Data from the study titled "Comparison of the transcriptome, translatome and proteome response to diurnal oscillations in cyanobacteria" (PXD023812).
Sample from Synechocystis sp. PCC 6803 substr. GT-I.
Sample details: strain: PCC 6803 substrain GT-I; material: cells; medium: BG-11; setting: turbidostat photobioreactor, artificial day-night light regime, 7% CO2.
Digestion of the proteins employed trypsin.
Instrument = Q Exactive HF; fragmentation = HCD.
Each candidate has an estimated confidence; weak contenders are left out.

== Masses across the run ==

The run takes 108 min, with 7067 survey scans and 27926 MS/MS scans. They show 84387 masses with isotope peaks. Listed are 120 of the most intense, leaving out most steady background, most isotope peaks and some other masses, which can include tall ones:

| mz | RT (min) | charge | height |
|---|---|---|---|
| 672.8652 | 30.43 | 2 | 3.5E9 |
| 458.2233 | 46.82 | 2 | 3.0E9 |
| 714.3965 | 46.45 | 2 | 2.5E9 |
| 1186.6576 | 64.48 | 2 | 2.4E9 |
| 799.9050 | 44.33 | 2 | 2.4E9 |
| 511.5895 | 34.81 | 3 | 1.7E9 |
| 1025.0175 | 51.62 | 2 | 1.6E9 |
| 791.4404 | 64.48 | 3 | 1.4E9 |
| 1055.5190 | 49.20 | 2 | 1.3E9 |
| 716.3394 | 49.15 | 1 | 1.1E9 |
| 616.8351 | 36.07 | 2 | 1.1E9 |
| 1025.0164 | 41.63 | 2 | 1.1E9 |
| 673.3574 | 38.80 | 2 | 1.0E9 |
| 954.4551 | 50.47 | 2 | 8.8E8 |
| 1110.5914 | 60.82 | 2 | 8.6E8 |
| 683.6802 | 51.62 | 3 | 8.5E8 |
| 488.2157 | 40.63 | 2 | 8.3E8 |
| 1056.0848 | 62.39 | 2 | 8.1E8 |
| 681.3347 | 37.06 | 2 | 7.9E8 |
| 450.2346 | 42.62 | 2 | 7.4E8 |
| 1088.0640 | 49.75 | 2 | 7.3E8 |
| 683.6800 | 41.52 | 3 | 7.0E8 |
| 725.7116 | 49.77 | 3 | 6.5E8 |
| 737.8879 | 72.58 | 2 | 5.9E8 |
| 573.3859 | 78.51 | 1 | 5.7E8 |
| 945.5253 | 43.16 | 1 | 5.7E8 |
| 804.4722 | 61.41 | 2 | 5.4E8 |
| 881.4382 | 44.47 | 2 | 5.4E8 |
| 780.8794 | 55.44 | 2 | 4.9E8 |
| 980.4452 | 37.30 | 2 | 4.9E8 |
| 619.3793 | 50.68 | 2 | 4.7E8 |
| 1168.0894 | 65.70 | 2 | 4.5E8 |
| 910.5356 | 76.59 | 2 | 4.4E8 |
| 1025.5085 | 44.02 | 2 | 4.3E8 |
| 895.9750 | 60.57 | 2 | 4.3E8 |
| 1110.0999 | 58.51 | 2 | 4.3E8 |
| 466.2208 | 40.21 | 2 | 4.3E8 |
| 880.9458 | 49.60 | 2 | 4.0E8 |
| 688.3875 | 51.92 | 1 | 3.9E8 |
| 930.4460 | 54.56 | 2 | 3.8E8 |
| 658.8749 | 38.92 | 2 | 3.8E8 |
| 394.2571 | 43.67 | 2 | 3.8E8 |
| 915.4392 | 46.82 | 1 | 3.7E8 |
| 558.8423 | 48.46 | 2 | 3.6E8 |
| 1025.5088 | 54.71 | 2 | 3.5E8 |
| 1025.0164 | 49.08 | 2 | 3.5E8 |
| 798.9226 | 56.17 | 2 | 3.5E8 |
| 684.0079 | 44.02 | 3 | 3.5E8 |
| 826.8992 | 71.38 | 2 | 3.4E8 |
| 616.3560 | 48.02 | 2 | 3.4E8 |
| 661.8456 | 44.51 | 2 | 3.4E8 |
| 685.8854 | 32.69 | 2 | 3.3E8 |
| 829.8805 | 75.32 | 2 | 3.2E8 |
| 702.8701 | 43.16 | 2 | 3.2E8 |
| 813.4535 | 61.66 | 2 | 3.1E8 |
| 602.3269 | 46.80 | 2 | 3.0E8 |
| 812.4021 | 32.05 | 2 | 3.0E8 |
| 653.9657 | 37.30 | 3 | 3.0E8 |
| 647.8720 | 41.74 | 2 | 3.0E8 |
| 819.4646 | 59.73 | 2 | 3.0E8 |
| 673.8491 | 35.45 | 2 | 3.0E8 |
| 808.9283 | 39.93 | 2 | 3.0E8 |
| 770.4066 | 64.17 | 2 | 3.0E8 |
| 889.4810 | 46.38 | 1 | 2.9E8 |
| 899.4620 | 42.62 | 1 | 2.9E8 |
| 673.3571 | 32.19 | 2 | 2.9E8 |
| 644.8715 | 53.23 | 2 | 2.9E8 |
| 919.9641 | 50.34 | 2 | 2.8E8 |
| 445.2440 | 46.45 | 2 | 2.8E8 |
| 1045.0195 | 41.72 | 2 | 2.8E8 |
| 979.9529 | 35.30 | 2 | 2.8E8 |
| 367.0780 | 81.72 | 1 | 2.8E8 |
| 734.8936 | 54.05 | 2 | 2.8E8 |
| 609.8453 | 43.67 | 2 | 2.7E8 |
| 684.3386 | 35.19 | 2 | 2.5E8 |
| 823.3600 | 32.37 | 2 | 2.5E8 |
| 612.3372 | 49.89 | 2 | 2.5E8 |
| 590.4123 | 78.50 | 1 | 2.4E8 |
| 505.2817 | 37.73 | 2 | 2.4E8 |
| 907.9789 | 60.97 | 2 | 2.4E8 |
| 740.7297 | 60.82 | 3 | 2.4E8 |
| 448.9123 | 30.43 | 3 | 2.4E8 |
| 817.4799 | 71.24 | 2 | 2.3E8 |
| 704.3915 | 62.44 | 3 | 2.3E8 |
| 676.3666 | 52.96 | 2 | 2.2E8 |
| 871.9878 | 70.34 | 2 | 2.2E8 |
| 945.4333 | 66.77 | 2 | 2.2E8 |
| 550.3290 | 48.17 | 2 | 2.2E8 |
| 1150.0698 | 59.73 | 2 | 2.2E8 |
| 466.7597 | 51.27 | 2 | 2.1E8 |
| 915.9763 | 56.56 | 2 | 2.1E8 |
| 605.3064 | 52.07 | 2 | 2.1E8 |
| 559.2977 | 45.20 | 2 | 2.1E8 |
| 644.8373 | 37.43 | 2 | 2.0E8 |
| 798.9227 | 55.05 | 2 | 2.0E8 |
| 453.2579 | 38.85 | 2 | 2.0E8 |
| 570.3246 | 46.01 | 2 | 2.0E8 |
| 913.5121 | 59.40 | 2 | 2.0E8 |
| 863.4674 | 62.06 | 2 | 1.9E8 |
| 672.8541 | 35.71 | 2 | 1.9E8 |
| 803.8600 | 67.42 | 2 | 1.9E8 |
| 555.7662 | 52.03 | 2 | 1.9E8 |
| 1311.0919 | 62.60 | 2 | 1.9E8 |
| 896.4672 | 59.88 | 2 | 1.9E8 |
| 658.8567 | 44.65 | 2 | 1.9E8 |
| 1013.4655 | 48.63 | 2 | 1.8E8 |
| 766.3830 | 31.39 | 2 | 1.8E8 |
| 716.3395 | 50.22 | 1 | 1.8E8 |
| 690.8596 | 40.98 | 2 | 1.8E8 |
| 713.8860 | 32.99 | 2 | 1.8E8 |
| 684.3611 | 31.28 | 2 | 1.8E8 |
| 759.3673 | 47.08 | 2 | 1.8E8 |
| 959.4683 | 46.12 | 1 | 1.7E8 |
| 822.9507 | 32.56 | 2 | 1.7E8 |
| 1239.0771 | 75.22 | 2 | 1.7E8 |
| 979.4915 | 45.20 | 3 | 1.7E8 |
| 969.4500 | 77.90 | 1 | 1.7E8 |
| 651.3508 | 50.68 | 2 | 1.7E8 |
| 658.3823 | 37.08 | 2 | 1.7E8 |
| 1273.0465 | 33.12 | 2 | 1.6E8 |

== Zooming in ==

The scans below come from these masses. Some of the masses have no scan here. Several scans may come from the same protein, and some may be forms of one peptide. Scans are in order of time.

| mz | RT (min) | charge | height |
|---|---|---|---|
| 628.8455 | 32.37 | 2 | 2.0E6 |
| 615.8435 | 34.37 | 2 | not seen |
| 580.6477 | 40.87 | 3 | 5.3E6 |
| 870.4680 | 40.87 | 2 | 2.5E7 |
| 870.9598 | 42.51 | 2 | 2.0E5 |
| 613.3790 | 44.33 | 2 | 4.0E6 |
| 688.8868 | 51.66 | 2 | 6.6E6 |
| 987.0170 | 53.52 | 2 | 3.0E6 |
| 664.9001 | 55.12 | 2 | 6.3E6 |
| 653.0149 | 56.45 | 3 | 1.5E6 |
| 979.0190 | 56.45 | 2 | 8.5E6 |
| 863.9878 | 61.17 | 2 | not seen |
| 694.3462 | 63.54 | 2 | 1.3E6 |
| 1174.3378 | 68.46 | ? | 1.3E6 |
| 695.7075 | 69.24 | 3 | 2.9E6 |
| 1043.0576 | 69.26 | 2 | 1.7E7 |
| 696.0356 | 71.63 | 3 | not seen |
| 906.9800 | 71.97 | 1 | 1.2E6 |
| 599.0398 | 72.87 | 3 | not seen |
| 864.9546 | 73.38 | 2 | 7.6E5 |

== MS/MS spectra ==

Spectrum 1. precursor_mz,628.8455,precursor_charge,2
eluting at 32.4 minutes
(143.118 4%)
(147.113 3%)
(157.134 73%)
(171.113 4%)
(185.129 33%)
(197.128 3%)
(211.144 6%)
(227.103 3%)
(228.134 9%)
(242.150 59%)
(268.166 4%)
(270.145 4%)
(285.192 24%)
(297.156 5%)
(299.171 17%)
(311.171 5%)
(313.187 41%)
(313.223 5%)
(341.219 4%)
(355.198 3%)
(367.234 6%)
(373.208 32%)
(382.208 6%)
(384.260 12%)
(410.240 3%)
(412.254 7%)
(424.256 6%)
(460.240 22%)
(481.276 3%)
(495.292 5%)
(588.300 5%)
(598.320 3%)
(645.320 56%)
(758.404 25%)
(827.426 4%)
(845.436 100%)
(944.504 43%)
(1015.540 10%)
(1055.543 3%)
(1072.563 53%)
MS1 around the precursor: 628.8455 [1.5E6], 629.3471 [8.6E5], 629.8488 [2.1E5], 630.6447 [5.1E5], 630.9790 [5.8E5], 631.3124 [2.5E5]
Marked peaks: 147.11 is y1 +K, 373.21 is y3 +PE, 460.24 is y4 +S, 588.30 is y5 +Q, 645.32 is y6 +G, 758.40 is y7 +I, 845.44 is y8 +S, 944.50 is y9 +V, 1015.54 is y10 +A, 1072.56 is y11 +G, 185.13 is b2 +AL, 242.15 is b3 +G, 313.19 is b4 +A, 412.25 is b5 +V, 355.20 is y3-H2O, 827.43 is y8-H2O, 1055.54 is y11-NH3, 481.28 is b6-H2O, 157.13 is a2, 285.19 is a4, 384.26 is a5, 143.12 is int. LG-CO, 171.11 is int. LG, 227.10 is int. PE, 228.13 is int. GAV, 299.17 is int. IGQ, 341.22 is int. LGAV
Potential peptides:
* ALGAVSIGQSPEK, probability 99%
From: Aminopeptidase N (ape2, P74527)

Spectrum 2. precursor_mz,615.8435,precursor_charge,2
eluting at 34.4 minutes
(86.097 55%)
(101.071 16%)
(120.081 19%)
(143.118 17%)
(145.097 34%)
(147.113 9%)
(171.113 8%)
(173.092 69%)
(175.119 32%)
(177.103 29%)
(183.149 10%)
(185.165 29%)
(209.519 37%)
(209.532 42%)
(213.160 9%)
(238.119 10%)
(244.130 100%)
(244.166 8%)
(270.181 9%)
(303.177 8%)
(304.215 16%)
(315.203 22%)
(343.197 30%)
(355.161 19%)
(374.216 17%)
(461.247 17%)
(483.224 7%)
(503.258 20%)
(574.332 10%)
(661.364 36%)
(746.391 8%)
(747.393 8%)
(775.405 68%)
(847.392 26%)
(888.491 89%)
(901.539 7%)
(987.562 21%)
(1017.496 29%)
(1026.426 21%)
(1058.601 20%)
Marked peaks: 175.12 is y1 +R, 461.25 is y4 +TAN, 574.33 is y5 +L, 661.36 is y6 +S, 775.41 is y7 +N, 888.49 is y8 +I, 987.56 is y9 +V, 1058.60 is y10 +A, 173.09 is b2 +TA, 244.13 is b3 +A, 343.20 is b4 +V, 145.10 is a2, 315.20 is a4, 143.12 is int. AV-CO, 171.11 is int. AV, 185.17 is int. VI-CO, 213.16 is int. VI, 86.10 is immonium L/I
Potential peptides:
* TAAVINSLTANR, probability 99%
From: Soluble lytic transglycosylase (slt, Q55476)

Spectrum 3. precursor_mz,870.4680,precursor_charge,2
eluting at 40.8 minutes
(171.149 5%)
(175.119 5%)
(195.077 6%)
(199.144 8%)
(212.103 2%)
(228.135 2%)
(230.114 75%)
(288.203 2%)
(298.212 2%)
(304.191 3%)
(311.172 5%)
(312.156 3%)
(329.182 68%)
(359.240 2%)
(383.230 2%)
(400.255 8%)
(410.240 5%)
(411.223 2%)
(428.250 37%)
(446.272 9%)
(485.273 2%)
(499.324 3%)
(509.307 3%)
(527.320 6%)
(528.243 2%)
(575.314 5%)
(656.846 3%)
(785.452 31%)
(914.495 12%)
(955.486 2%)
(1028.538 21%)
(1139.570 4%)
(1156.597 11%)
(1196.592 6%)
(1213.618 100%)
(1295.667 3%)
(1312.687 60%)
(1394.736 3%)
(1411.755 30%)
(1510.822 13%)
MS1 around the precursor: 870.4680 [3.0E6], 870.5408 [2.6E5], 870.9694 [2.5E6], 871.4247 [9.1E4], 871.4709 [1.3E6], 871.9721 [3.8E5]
Marked peaks: 175.12 is y1 +R, 288.20 is y2 +L, 359.24 is y3 +A, 446.27 is y4 +S, 575.31 is y5 +E, 785.45 is y7 +PI, 914.50 is y8 +E, 1028.54 is y9 +N, 1156.60 is y10 +Q, 1213.62 is y11 +G, 1312.69 is y12 +V, 656.85 is y12^2, 1411.76 is y13 +V, 1510.82 is y14 +V, 230.11 is b2 +TQ, 329.18 is b3 +V, 428.25 is b4 +V, 527.32 is b5 +V, 955.49 is b9, 1139.57 is y10-NH3, 1196.59 is y11-NH3, 1295.67 is y12-NH3, 1394.74 is y13-NH3, 212.10 is b2-H2O, 311.17 is b3-H2O, 312.16 is b3-NH3, 410.24 is b4-H2O, 411.22 is b4-NH3, 509.31 is b5-H2O, 400.26 is a4, 499.32 is a5, 171.15 is int. VV-CO, 199.14 is int. VV, 228.14 is int. QV, 298.21 is int. VVV
Potential peptides:
* TQVVVGQNEPIESALR, probability 99%
From: Small ribosomal subunit protein bS21 (rpsU, P48949)

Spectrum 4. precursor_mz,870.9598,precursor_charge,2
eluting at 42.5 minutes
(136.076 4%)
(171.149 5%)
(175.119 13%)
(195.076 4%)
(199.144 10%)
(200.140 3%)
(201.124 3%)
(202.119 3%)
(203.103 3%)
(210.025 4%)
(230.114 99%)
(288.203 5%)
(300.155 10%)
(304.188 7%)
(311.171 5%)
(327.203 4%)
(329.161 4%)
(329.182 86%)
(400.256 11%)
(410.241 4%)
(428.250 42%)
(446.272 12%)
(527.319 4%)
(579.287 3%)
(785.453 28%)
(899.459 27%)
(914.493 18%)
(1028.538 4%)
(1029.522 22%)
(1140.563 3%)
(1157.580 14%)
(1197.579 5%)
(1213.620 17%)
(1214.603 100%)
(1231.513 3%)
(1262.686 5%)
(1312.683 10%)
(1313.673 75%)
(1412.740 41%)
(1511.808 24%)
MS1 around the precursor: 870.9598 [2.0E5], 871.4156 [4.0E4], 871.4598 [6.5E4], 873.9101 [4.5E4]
Against scan 3, the neutral mass is about 0.98 Da heavier. Shared peaks include scan 3's b3, b4, b5, y1, y2, y4, y7 and y8. Shifted by that mass: scan 3's y9 to 1029.52, y10 to 1157.58, y11 to 1214.60, y12 to 1313.67, y13 to 1412.74.
Marked peaks: 175.12 is y1 +R, 288.20 is y2 +L, 446.27 is y4 +SA, 785.45 is y7 +PIE, 914.49 is y8 +E, 1029.52 is y9 +N[Deamidated], 1157.58 is y10 +Q, 1214.60 is y11 +G, 1313.67 is y12 +V, 1412.74 is y13 +V, 1511.81 is y14 +V, 230.11 is b2 +TQ, 329.18 is b3 +V, 428.25 is b4 +V, 527.32 is b5 +V, 1140.56 is y10-NH3, 1197.58 is y11-NH3, 311.17 is b3-H2O, 410.24 is b4-H2O, 202.12 is a2, 400.26 is a4, 171.15 is int. VV-CO, 199.14 is int. VV, 327.20 is int. QVV
Potential peptides:
* TQVVVGQN[Deamidated]EPIESALR, probability 98%
From: Small ribosomal subunit protein bS21 (rpsU, P48949)

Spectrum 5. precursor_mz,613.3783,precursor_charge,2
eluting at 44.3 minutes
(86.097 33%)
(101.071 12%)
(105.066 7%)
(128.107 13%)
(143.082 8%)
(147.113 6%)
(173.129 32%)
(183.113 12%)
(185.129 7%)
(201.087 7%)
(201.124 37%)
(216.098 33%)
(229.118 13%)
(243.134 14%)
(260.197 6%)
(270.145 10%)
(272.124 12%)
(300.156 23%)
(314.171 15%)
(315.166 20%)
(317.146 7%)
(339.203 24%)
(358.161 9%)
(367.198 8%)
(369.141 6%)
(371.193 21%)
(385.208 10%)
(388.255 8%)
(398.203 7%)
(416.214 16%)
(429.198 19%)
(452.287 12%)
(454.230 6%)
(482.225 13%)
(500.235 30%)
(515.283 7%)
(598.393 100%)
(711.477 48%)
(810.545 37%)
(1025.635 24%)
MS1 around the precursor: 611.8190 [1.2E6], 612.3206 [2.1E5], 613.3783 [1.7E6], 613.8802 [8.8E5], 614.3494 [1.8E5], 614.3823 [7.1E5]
Marked peaks: 147.11 is y1 +K, 260.20 is y2 +L, 388.26 is y3 +Q, 598.39 is y5 +PL, 711.48 is y6 +I, 810.55 is y7 +V, 1025.64 is y9 +SQ, 201.12 is b2 +VT, 416.21 is b4 +SQ, 515.28 is b5 +V, 183.11 is b2-H2O, 270.15 is b3-H2O, 398.20 is b4-H2O, 173.13 is a2, 216.10 is int. SQ, 315.17 is int. SQV, 317.15 is int. TSQ, 339.20 is int. PLQ, 452.29 is int. IPLQ, 86.10 is immonium L/I, 101.07 is immonium Q
Potential peptides:
* VTSQVIPLQLK, probability 99%
From: Aminopeptidase N (ape2, P74527)

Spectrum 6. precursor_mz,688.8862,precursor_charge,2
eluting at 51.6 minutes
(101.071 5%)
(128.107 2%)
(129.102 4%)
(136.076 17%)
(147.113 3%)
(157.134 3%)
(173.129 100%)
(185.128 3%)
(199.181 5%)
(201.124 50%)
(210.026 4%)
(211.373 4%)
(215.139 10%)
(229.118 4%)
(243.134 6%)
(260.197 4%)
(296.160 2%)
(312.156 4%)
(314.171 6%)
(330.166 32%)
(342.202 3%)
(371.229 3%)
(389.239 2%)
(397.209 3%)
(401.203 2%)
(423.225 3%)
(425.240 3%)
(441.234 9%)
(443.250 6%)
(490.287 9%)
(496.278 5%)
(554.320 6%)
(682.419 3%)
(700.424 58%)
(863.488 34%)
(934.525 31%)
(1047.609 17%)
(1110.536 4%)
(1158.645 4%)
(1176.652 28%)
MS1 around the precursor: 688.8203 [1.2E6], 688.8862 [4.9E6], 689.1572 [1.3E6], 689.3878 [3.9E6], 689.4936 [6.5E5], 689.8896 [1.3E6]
Marked peaks: 147.11 is y1 +K, 260.20 is y2 +L, 389.24 is y3 +E, 490.29 is y4 +T, 700.42 is y6 +PL, 863.49 is y7 +Y, 934.53 is y8 +A, 1047.61 is y9 +L, 1176.65 is y10 +E, 201.12 is b2 +TV, 330.17 is b3 +E, 443.25 is b4 +L, 129.10 is y1-H2O, 371.23 is y3-H2O, 682.42 is y6-H2O, 342.20 is y6-NH3^2, 1158.65 is y10-H2O, 312.16 is b3-H2O, 425.24 is b4-H2O, 496.28 is b5-H2O, 173.13 is a2, 157.13 is int. LA-CO, 185.13 is int. LA, 215.14 is int. LT, 229.12 is int. VE, 243.13 is int. EL, 296.16 is int. ELA-H2O, 314.17 is int. ELA, 441.23 is int. PLTE, 554.32 is int. PLTEL, 136.08 is immonium Y
Potential peptides:
* TVELAYPLTELK, probability 99%
From: Aminopeptidase N (ape2, P74527)

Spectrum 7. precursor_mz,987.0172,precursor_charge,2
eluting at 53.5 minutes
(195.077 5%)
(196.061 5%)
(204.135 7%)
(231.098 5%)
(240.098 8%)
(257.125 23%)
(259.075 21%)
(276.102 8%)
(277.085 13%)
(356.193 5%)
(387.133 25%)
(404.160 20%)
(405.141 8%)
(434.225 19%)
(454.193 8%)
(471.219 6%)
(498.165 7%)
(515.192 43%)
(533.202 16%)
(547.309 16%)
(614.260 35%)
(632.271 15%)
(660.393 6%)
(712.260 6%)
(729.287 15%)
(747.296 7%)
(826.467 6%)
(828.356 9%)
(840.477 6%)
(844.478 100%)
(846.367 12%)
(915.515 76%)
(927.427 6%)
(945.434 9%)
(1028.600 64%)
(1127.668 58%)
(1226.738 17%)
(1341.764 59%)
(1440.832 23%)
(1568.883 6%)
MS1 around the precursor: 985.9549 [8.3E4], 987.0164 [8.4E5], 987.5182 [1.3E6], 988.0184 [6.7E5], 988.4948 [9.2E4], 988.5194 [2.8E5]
Marked peaks: 204.14 is y2 +GK, 434.23 is y4 +TE, 547.31 is y5 +L, 660.39 is y6 +L, 844.48 is y8 +PS, 915.52 is y9 +A, 1028.60 is y10 +I, 1127.67 is y11 +V, 1226.74 is y12 +V, 1341.76 is y13 +D, 1440.83 is y14 +V, 1568.88 is y15 +Q, 277.09 is b2 +EM[Oxidation], 405.14 is b3 +Q, 533.20 is b4 +Q, 632.27 is b5 +V, 747.30 is b6 +D, 846.37 is b7 +V, 945.43 is b8 +V, 826.47 is y8-H2O, 259.08 is b2-H2O, 387.13 is b3-H2O, 515.19 is b4-H2O, 614.26 is b5-H2O, 729.29 is b6-H2O, 828.36 is b7-H2O, 927.43 is b8-H2O, 231.10 is int. TE, 257.13 is int. QQ, 276.10 is int. M[Oxidation]Q, 356.19 is int. QQV, 404.16 is int. M[Oxidation]QQ, 471.22 is int. QQVD
Potential peptides:
* EM[Oxidation]QQVDVVIAPSLLTEGK, probability 99%
From: IMP dehydrogenase subunit (guaB, P73853)

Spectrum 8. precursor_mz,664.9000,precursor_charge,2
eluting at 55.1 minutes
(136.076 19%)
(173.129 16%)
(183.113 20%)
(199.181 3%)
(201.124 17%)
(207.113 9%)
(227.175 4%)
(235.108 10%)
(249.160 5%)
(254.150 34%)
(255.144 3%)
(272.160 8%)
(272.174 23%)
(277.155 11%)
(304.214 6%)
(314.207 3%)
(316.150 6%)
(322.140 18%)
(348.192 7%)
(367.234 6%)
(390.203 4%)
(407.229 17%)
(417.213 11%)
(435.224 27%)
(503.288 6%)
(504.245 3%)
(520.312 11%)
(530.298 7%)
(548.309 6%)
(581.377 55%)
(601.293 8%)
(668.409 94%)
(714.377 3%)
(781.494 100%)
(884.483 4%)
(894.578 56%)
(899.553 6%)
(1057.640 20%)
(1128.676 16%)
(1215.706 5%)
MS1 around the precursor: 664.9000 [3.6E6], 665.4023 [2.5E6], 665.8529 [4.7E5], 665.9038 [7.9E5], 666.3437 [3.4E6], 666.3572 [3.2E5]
Marked peaks: 272.17 is y2 +PR, 581.38 is y5 +PIV, 668.41 is y6 +S, 781.49 is y7 +L, 894.58 is y8 +L, 1128.68 is y10 +AY, 1215.71 is y11 +S, 201.12 is b2 +LS, 272.16 is b3 +A, 435.22 is b4 +Y, 548.31 is b5 +L, 255.14 is y2-NH3, 183.11 is b2-H2O, 254.15 is b3-H2O, 417.21 is b4-H2O, 530.30 is b5-H2O, 173.13 is a2, 407.23 is a4, 520.31 is a5, 199.18 is int. LL-CO, 207.11 is int. AY-CO, 227.18 is int. LL, 235.11 is int. AY, 249.16 is int. YL-CO, 277.16 is int. YL, 314.21 is int. LLS, 322.14 is int. SAY, 348.19 is int. AYL, 136.08 is immonium Y
Potential peptides:
* LSAYLLSPIVPR, probability 99%
From: Methionine--tRNA ligase (metG, Q55729)

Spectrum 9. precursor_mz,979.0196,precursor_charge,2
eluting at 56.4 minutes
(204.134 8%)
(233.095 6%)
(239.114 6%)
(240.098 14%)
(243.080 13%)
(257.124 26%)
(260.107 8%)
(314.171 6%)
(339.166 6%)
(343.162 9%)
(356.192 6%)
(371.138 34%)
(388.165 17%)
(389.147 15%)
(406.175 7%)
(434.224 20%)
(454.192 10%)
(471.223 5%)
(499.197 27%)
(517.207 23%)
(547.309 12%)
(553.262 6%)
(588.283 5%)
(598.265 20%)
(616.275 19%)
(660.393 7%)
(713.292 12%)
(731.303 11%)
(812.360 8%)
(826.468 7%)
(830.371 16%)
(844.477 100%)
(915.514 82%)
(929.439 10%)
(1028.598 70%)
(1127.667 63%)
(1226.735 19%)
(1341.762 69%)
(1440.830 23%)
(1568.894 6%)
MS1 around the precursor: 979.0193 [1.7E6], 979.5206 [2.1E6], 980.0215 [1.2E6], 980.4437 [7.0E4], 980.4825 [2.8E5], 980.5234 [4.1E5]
Against scan 7, the neutral mass is about 16.00 Da lighter. Shared peaks include scan 7's y8, y9, y10, y11, y12, y13, y14 and y15. Shifted by that mass: scan 7's b3 to 389.15, b4 to 517.21, b5 to 616.28, b6 to 731.30, b7 to 830.37.
Marked peaks: 204.13 is y2 +GK, 434.22 is y4 +TE, 547.31 is y5 +L, 660.39 is y6 +L, 844.48 is y8 +PS, 915.51 is y9 +A, 1028.60 is y10 +I, 1127.67 is y11 +V, 1226.74 is y12 +V, 1341.76 is y13 +D, 1440.83 is y14 +V, 1568.89 is y15 +Q, 389.15 is b3 +EMQ, 517.21 is b4 +Q, 616.28 is b5 +V, 731.30 is b6 +D, 830.37 is b7 +V, 929.44 is b8 +V, 826.47 is y8-H2O, 243.08 is b2-H2O, 371.14 is b3-H2O, 499.20 is b4-H2O, 598.27 is b5-H2O, 713.29 is b6-H2O, 812.36 is b7-H2O, 233.10 is a2, 588.28 is a5, 257.12 is int. QQ, 260.11 is int. MQ, 314.17 is int. VDV, 343.16 is int. QVD, 356.19 is int. QQV, 388.17 is int. MQQ, 471.22 is int. QQVD
Potential peptides:
* EMQQVDVVIAPSLLTEGK, probability 99%
From: IMP dehydrogenase subunit (guaB, P73853)

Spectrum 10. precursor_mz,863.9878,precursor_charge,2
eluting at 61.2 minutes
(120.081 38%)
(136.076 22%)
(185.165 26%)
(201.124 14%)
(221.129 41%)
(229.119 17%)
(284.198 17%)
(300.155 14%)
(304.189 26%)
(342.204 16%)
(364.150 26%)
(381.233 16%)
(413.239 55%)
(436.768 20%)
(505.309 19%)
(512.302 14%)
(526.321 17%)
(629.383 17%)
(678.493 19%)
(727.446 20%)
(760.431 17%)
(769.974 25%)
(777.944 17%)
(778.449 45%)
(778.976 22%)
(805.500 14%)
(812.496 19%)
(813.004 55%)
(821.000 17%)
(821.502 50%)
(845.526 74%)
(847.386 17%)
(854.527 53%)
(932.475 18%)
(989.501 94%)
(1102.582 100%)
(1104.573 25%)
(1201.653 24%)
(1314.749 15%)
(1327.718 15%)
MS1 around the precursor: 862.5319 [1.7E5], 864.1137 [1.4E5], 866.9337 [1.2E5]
Marked peaks: 760.43 is y8, 932.48 is y10 +GD, 989.50 is y11 +G, 1102.58 is y12 +L, 1201.65 is y13 +V, 1314.75 is y14 +L, 229.12 is b2 +ID, 342.20 is b3 +L, 413.24 is b4 +A, 526.32 is b5 +L, 201.12 is a2, 284.20 is int. ALV, 300.16 is int. DLA
Potential peptides:
* IDLALVLGGDGTTLAAAR, probability 90%
From: NAD kinase 1 (nadK1, P73955)

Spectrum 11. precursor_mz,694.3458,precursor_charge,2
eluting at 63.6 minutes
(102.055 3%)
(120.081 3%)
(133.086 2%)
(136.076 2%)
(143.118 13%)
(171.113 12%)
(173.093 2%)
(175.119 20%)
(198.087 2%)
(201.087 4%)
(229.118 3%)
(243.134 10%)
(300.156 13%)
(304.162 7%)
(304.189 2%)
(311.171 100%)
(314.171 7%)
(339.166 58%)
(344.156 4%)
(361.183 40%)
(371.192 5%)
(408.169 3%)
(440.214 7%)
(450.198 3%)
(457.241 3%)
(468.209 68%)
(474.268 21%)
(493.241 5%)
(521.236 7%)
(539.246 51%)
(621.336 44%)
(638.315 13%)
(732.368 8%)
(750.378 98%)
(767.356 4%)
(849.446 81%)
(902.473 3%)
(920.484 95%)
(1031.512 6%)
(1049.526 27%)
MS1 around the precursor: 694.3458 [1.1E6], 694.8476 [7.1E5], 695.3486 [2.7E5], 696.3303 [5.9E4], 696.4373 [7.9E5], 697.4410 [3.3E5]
Marked peaks: 175.12 is y1 +R, 304.16 is y2 +E, 361.18 is y3 +G, 474.27 is y4 +L, 621.34 is y5 +F, 750.38 is y6 +E, 849.45 is y7 +V, 920.48 is y8 +A, 1049.53 is y9 +E, 339.17 is b4, 468.21 is b5 +E, 539.25 is b6 +A, 638.32 is b7 +V, 767.36 is b8 +E, 344.16 is y3-NH3, 457.24 is y4-NH3, 732.37 is y6-H2O, 902.47 is y8-H2O, 1031.51 is y9-H2O, 450.20 is b5-H2O, 521.24 is b6-H2O, 198.09 is a3, 311.17 is a4, 440.21 is a5, 143.12 is int. GL-CO, 171.11 is int. GL, 173.09 is int. EA-CO, 201.09 is int. EA, 229.12 is int. VE, 243.13 is int. LE, 300.16 is int. GLE, 314.17 is int. LEA, 371.19 is int. GLEA, 102.06 is immonium E, 120.08 is immonium F
Potential peptides:
* [Gln->pyro-Glu]-QGGLEAVEFLGER, probability 99%
From: Aminopeptidase N (ape2, P74527)

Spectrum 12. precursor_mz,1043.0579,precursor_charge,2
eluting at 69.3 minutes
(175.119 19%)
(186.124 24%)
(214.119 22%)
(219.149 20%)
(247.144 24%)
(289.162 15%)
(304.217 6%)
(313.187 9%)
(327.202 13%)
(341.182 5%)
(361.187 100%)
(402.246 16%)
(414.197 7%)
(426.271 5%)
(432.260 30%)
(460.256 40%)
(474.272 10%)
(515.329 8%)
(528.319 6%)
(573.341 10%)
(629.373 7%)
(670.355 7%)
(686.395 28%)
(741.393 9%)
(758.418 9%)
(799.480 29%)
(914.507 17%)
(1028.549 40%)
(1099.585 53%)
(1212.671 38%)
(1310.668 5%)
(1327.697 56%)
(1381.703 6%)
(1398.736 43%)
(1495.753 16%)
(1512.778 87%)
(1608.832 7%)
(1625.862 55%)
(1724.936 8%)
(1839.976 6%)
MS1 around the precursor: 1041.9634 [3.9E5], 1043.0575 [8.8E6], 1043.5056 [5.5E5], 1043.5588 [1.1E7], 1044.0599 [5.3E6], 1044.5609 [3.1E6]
Marked peaks: 175.12 is y1 +R, 289.16 is y2 +N, 402.25 is y3 +L, 515.33 is y4 +L, 629.37 is y5 +N, 686.40 is y6 +G, 799.48 is y7 +L, 914.51 is y8 +D, 1028.55 is y9 +N, 1099.59 is y10 +A, 1212.67 is y11 +L, 1327.70 is y12 +D, 1398.74 is y13 +A, 1512.78 is y14 +N, 1625.86 is y15 +L, 1724.94 is y16 +V, 247.14 is b2 +FV, 361.19 is b3 +N, 460.26 is b4 +V, 573.34 is b5 +L, 758.42 is b7 +NA, 1310.67 is y12-NH3, 1495.75 is y14-NH3, 1608.83 is y15-NH3, 670.36 is b6-NH3, 741.39 is b7-NH3, 1381.70 is b13-H2O, 219.15 is a2, 432.26 is a4, 186.12 is int. VN-CO, 214.12 is int. VN, 313.19 is int. VNV, 327.20 is int. NVL, 414.20 is int. LNAD, 426.27 is int. VNVL
Potential peptides:
* FVNVLNADLANDLGNLLNR, probability 99%
From: Methionine--tRNA ligase (metG, Q55729)

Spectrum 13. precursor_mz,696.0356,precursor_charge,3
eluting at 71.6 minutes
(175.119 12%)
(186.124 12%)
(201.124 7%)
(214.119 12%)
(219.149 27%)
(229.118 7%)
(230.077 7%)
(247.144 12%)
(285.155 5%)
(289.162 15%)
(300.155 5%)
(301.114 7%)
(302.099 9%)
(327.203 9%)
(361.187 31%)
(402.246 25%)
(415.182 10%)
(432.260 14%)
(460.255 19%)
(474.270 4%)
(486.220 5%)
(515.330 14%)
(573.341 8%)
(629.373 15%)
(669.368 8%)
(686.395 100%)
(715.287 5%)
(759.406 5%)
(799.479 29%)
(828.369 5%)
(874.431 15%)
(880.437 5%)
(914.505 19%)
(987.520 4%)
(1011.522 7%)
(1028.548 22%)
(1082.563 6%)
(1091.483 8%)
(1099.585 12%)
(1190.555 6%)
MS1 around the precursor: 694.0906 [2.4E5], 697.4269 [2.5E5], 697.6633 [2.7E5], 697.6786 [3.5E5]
Relative to scan 12, this peptide measures about 0.98 Da heavier. Shared peaks include that scan's y3, y4, y5, y6, y7, y8, y9 and y10. Moved by the same mass: scan 12's b7 to 759.41.
Marked peaks: 175.12 is y1 +R, 289.16 is y2 +N, 402.25 is y3 +L, 515.33 is y4 +L, 629.37 is y5 +N, 686.40 is y6 +G, 799.48 is y7 +L, 914.51 is y8 +D, 1028.55 is y9 +N, 1099.59 is y10 +A, 247.14 is b2 +FV, 361.19 is b3 +N, 460.26 is b4 +V, 573.34 is b5 +L, 759.41 is b7 +N[Deamidated]A, 874.43 is b8 +D, 987.52 is b9 +L, 669.37 is y6-NH3, 1011.52 is y9-NH3, 1082.56 is y10-NH3, 219.15 is a2, 432.26 is a4, 186.12 is int. VN-CO, 201.12 is int. LN[Deamidated]-CO, 214.12 is int. VN, 229.12 is int. LN[Deamidated], 230.08 is int. ND, 285.16 is int. LGN, 300.16 is int. LN[Deamidated]A, 301.11 is int. AND, 302.10 is int. N[Deamidated]AD, 327.20 is int. NVL, 415.18 is int. LN[Deamidated]AD
Potential peptides:
* FVNVLN[Deamidated]ADLANDLGNLLNR, probability 98%
From: Methionine--tRNA ligase (metG, Q55729)

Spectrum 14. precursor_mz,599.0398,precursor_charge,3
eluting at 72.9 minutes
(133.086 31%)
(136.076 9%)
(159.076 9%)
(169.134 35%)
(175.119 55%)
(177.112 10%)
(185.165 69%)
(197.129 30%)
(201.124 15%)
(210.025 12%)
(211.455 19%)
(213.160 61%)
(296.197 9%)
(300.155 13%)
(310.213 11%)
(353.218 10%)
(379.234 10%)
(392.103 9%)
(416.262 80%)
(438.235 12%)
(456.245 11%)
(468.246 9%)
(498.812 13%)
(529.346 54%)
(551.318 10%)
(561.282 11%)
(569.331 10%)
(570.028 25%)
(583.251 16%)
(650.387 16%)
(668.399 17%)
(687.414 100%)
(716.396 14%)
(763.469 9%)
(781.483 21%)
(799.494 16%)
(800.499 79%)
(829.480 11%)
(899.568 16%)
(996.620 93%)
Marked peaks: 175.12 is y1 +R, 416.26 is y4 +GLA, 529.35 is y5 +L, 687.41 is y7 +SA, 800.50 is y8 +L, 899.57 is y9 +V, 996.62 is y10 +P, 498.81 is y10^2, 213.16 is b2 +LV, 799.49 is b8, 668.40 is b7-H2O, 781.48 is b8-H2O, 185.17 is a2, 159.08 is int. SA, 169.13 is int. PV-CO, 197.13 is int. PV, 201.12 is int. LS, 310.21 is int. LPV
Potential peptides:
* LVLSATTLPVLSALGLAR, probability 90%
From: Ssr1951 protein (ssr1951, P74255)

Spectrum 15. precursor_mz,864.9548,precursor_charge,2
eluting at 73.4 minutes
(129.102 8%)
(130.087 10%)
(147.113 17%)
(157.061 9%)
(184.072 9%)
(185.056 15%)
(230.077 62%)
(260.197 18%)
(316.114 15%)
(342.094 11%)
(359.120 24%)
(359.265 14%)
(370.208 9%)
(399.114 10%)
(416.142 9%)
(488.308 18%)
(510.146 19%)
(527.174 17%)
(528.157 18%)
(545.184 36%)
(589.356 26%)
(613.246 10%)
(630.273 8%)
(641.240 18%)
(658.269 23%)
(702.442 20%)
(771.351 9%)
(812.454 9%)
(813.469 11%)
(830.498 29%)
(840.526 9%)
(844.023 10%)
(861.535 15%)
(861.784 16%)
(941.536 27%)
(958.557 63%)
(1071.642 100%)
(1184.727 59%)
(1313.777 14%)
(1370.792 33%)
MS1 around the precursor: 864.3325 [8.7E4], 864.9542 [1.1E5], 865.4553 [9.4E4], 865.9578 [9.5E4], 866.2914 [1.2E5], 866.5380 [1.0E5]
Marked peaks: 147.11 is y1 +K, 260.20 is y2 +L, 359.27 is y3 +V, 488.31 is y4 +E, 589.36 is y5 +T, 702.44 is y6 +L, 830.50 is y7 +Q, 958.56 is y8 +Q, 1071.64 is y9 +I, 1184.73 is y10 +I, 1313.78 is y11 +E, 1370.79 is y12 +G, 230.08 is b2 +NN[Deamidated], 359.12 is b3 +E, 416.14 is b4 +G, 545.18 is b5 +E, 658.27 is b6 +I, 771.35 is b7 +I, 129.10 is y1-H2O, 130.09 is y1-NH3, 813.47 is y7-NH3, 941.54 is y8-NH3, 342.09 is b3-NH3, 399.11 is b4-NH3, 527.17 is b5-H2O, 528.16 is b5-NH3, 641.24 is b6-NH3, 630.27 is a6, 316.11 is int. EGE, 370.21 is int. IQQ
Potential peptides:
* NN[Deamidated]EGEIIQQLTEVLK, probability 85%
* N[Deamidated]NEGEIIQQLTEVLK, probability 10%
The fragments leave the site open.
From: Aminopeptidase N (ape2, P74527)

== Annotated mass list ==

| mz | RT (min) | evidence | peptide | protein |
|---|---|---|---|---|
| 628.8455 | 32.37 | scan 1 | ALGAVSIGQSPEK | ape2 |
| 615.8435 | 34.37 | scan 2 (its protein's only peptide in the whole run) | TAAVINSLTANR | slt (rests on one peptide) |
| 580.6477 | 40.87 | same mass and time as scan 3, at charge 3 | TQVVVGQNEPIESALR | rpsU |
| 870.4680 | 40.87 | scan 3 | TQVVVGQNEPIESALR | rpsU |
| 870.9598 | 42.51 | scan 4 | TQVVVGQN[Deamidated]EPIESALR | rpsU |
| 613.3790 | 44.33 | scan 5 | VTSQVIPLQLK | ape2 |
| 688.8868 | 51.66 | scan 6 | TVELAYPLTELK | ape2 |
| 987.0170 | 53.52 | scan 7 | EM[Oxidation]QQVDVVIAPSLLTEGK | guaB |
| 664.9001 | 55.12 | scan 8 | LSAYLLSPIVPR | metG |
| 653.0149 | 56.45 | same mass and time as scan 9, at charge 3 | EMQQVDVVIAPSLLTEGK | guaB |
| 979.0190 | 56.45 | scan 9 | EMQQVDVVIAPSLLTEGK | guaB |
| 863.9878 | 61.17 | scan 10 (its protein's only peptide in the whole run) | IDLALVLGGDGTTLAAAR | nadK1 (rests on one peptide) |
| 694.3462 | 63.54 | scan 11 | [Gln->pyro-Glu]-QGGLEAVEFLGER | ape2 |
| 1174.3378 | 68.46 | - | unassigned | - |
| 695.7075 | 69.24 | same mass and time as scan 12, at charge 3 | FVNVLNADLANDLGNLLNR | metG |
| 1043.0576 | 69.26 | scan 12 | FVNVLNADLANDLGNLLNR | metG |
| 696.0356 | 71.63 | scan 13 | FVNVLN[Deamidated]ADLANDLGNLLNR | metG |
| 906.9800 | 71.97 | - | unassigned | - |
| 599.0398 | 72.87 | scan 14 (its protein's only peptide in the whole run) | LVLSATTLPVLSALGLAR | Ssr1951 protein (P74255) (rests on one peptide) |
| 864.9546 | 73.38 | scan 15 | NN[Deamidated]EGEIIQQLTEVLK (site uncertain) | ape2 |

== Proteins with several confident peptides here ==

- Scans 1, 5, 6, 11 and 15: 5 peptides of Aminopeptidase N (ape2, P74527). These scans cover residues 508-518, 546-557, 579-591, 683-697 and 746-758 of its 869 residues.
- Scans 8, 12 and 13: 2 peptides of Methionine--tRNA ligase (metG, Q55729). These scans cover residues 349-367 and 462-473 of its 532 residues.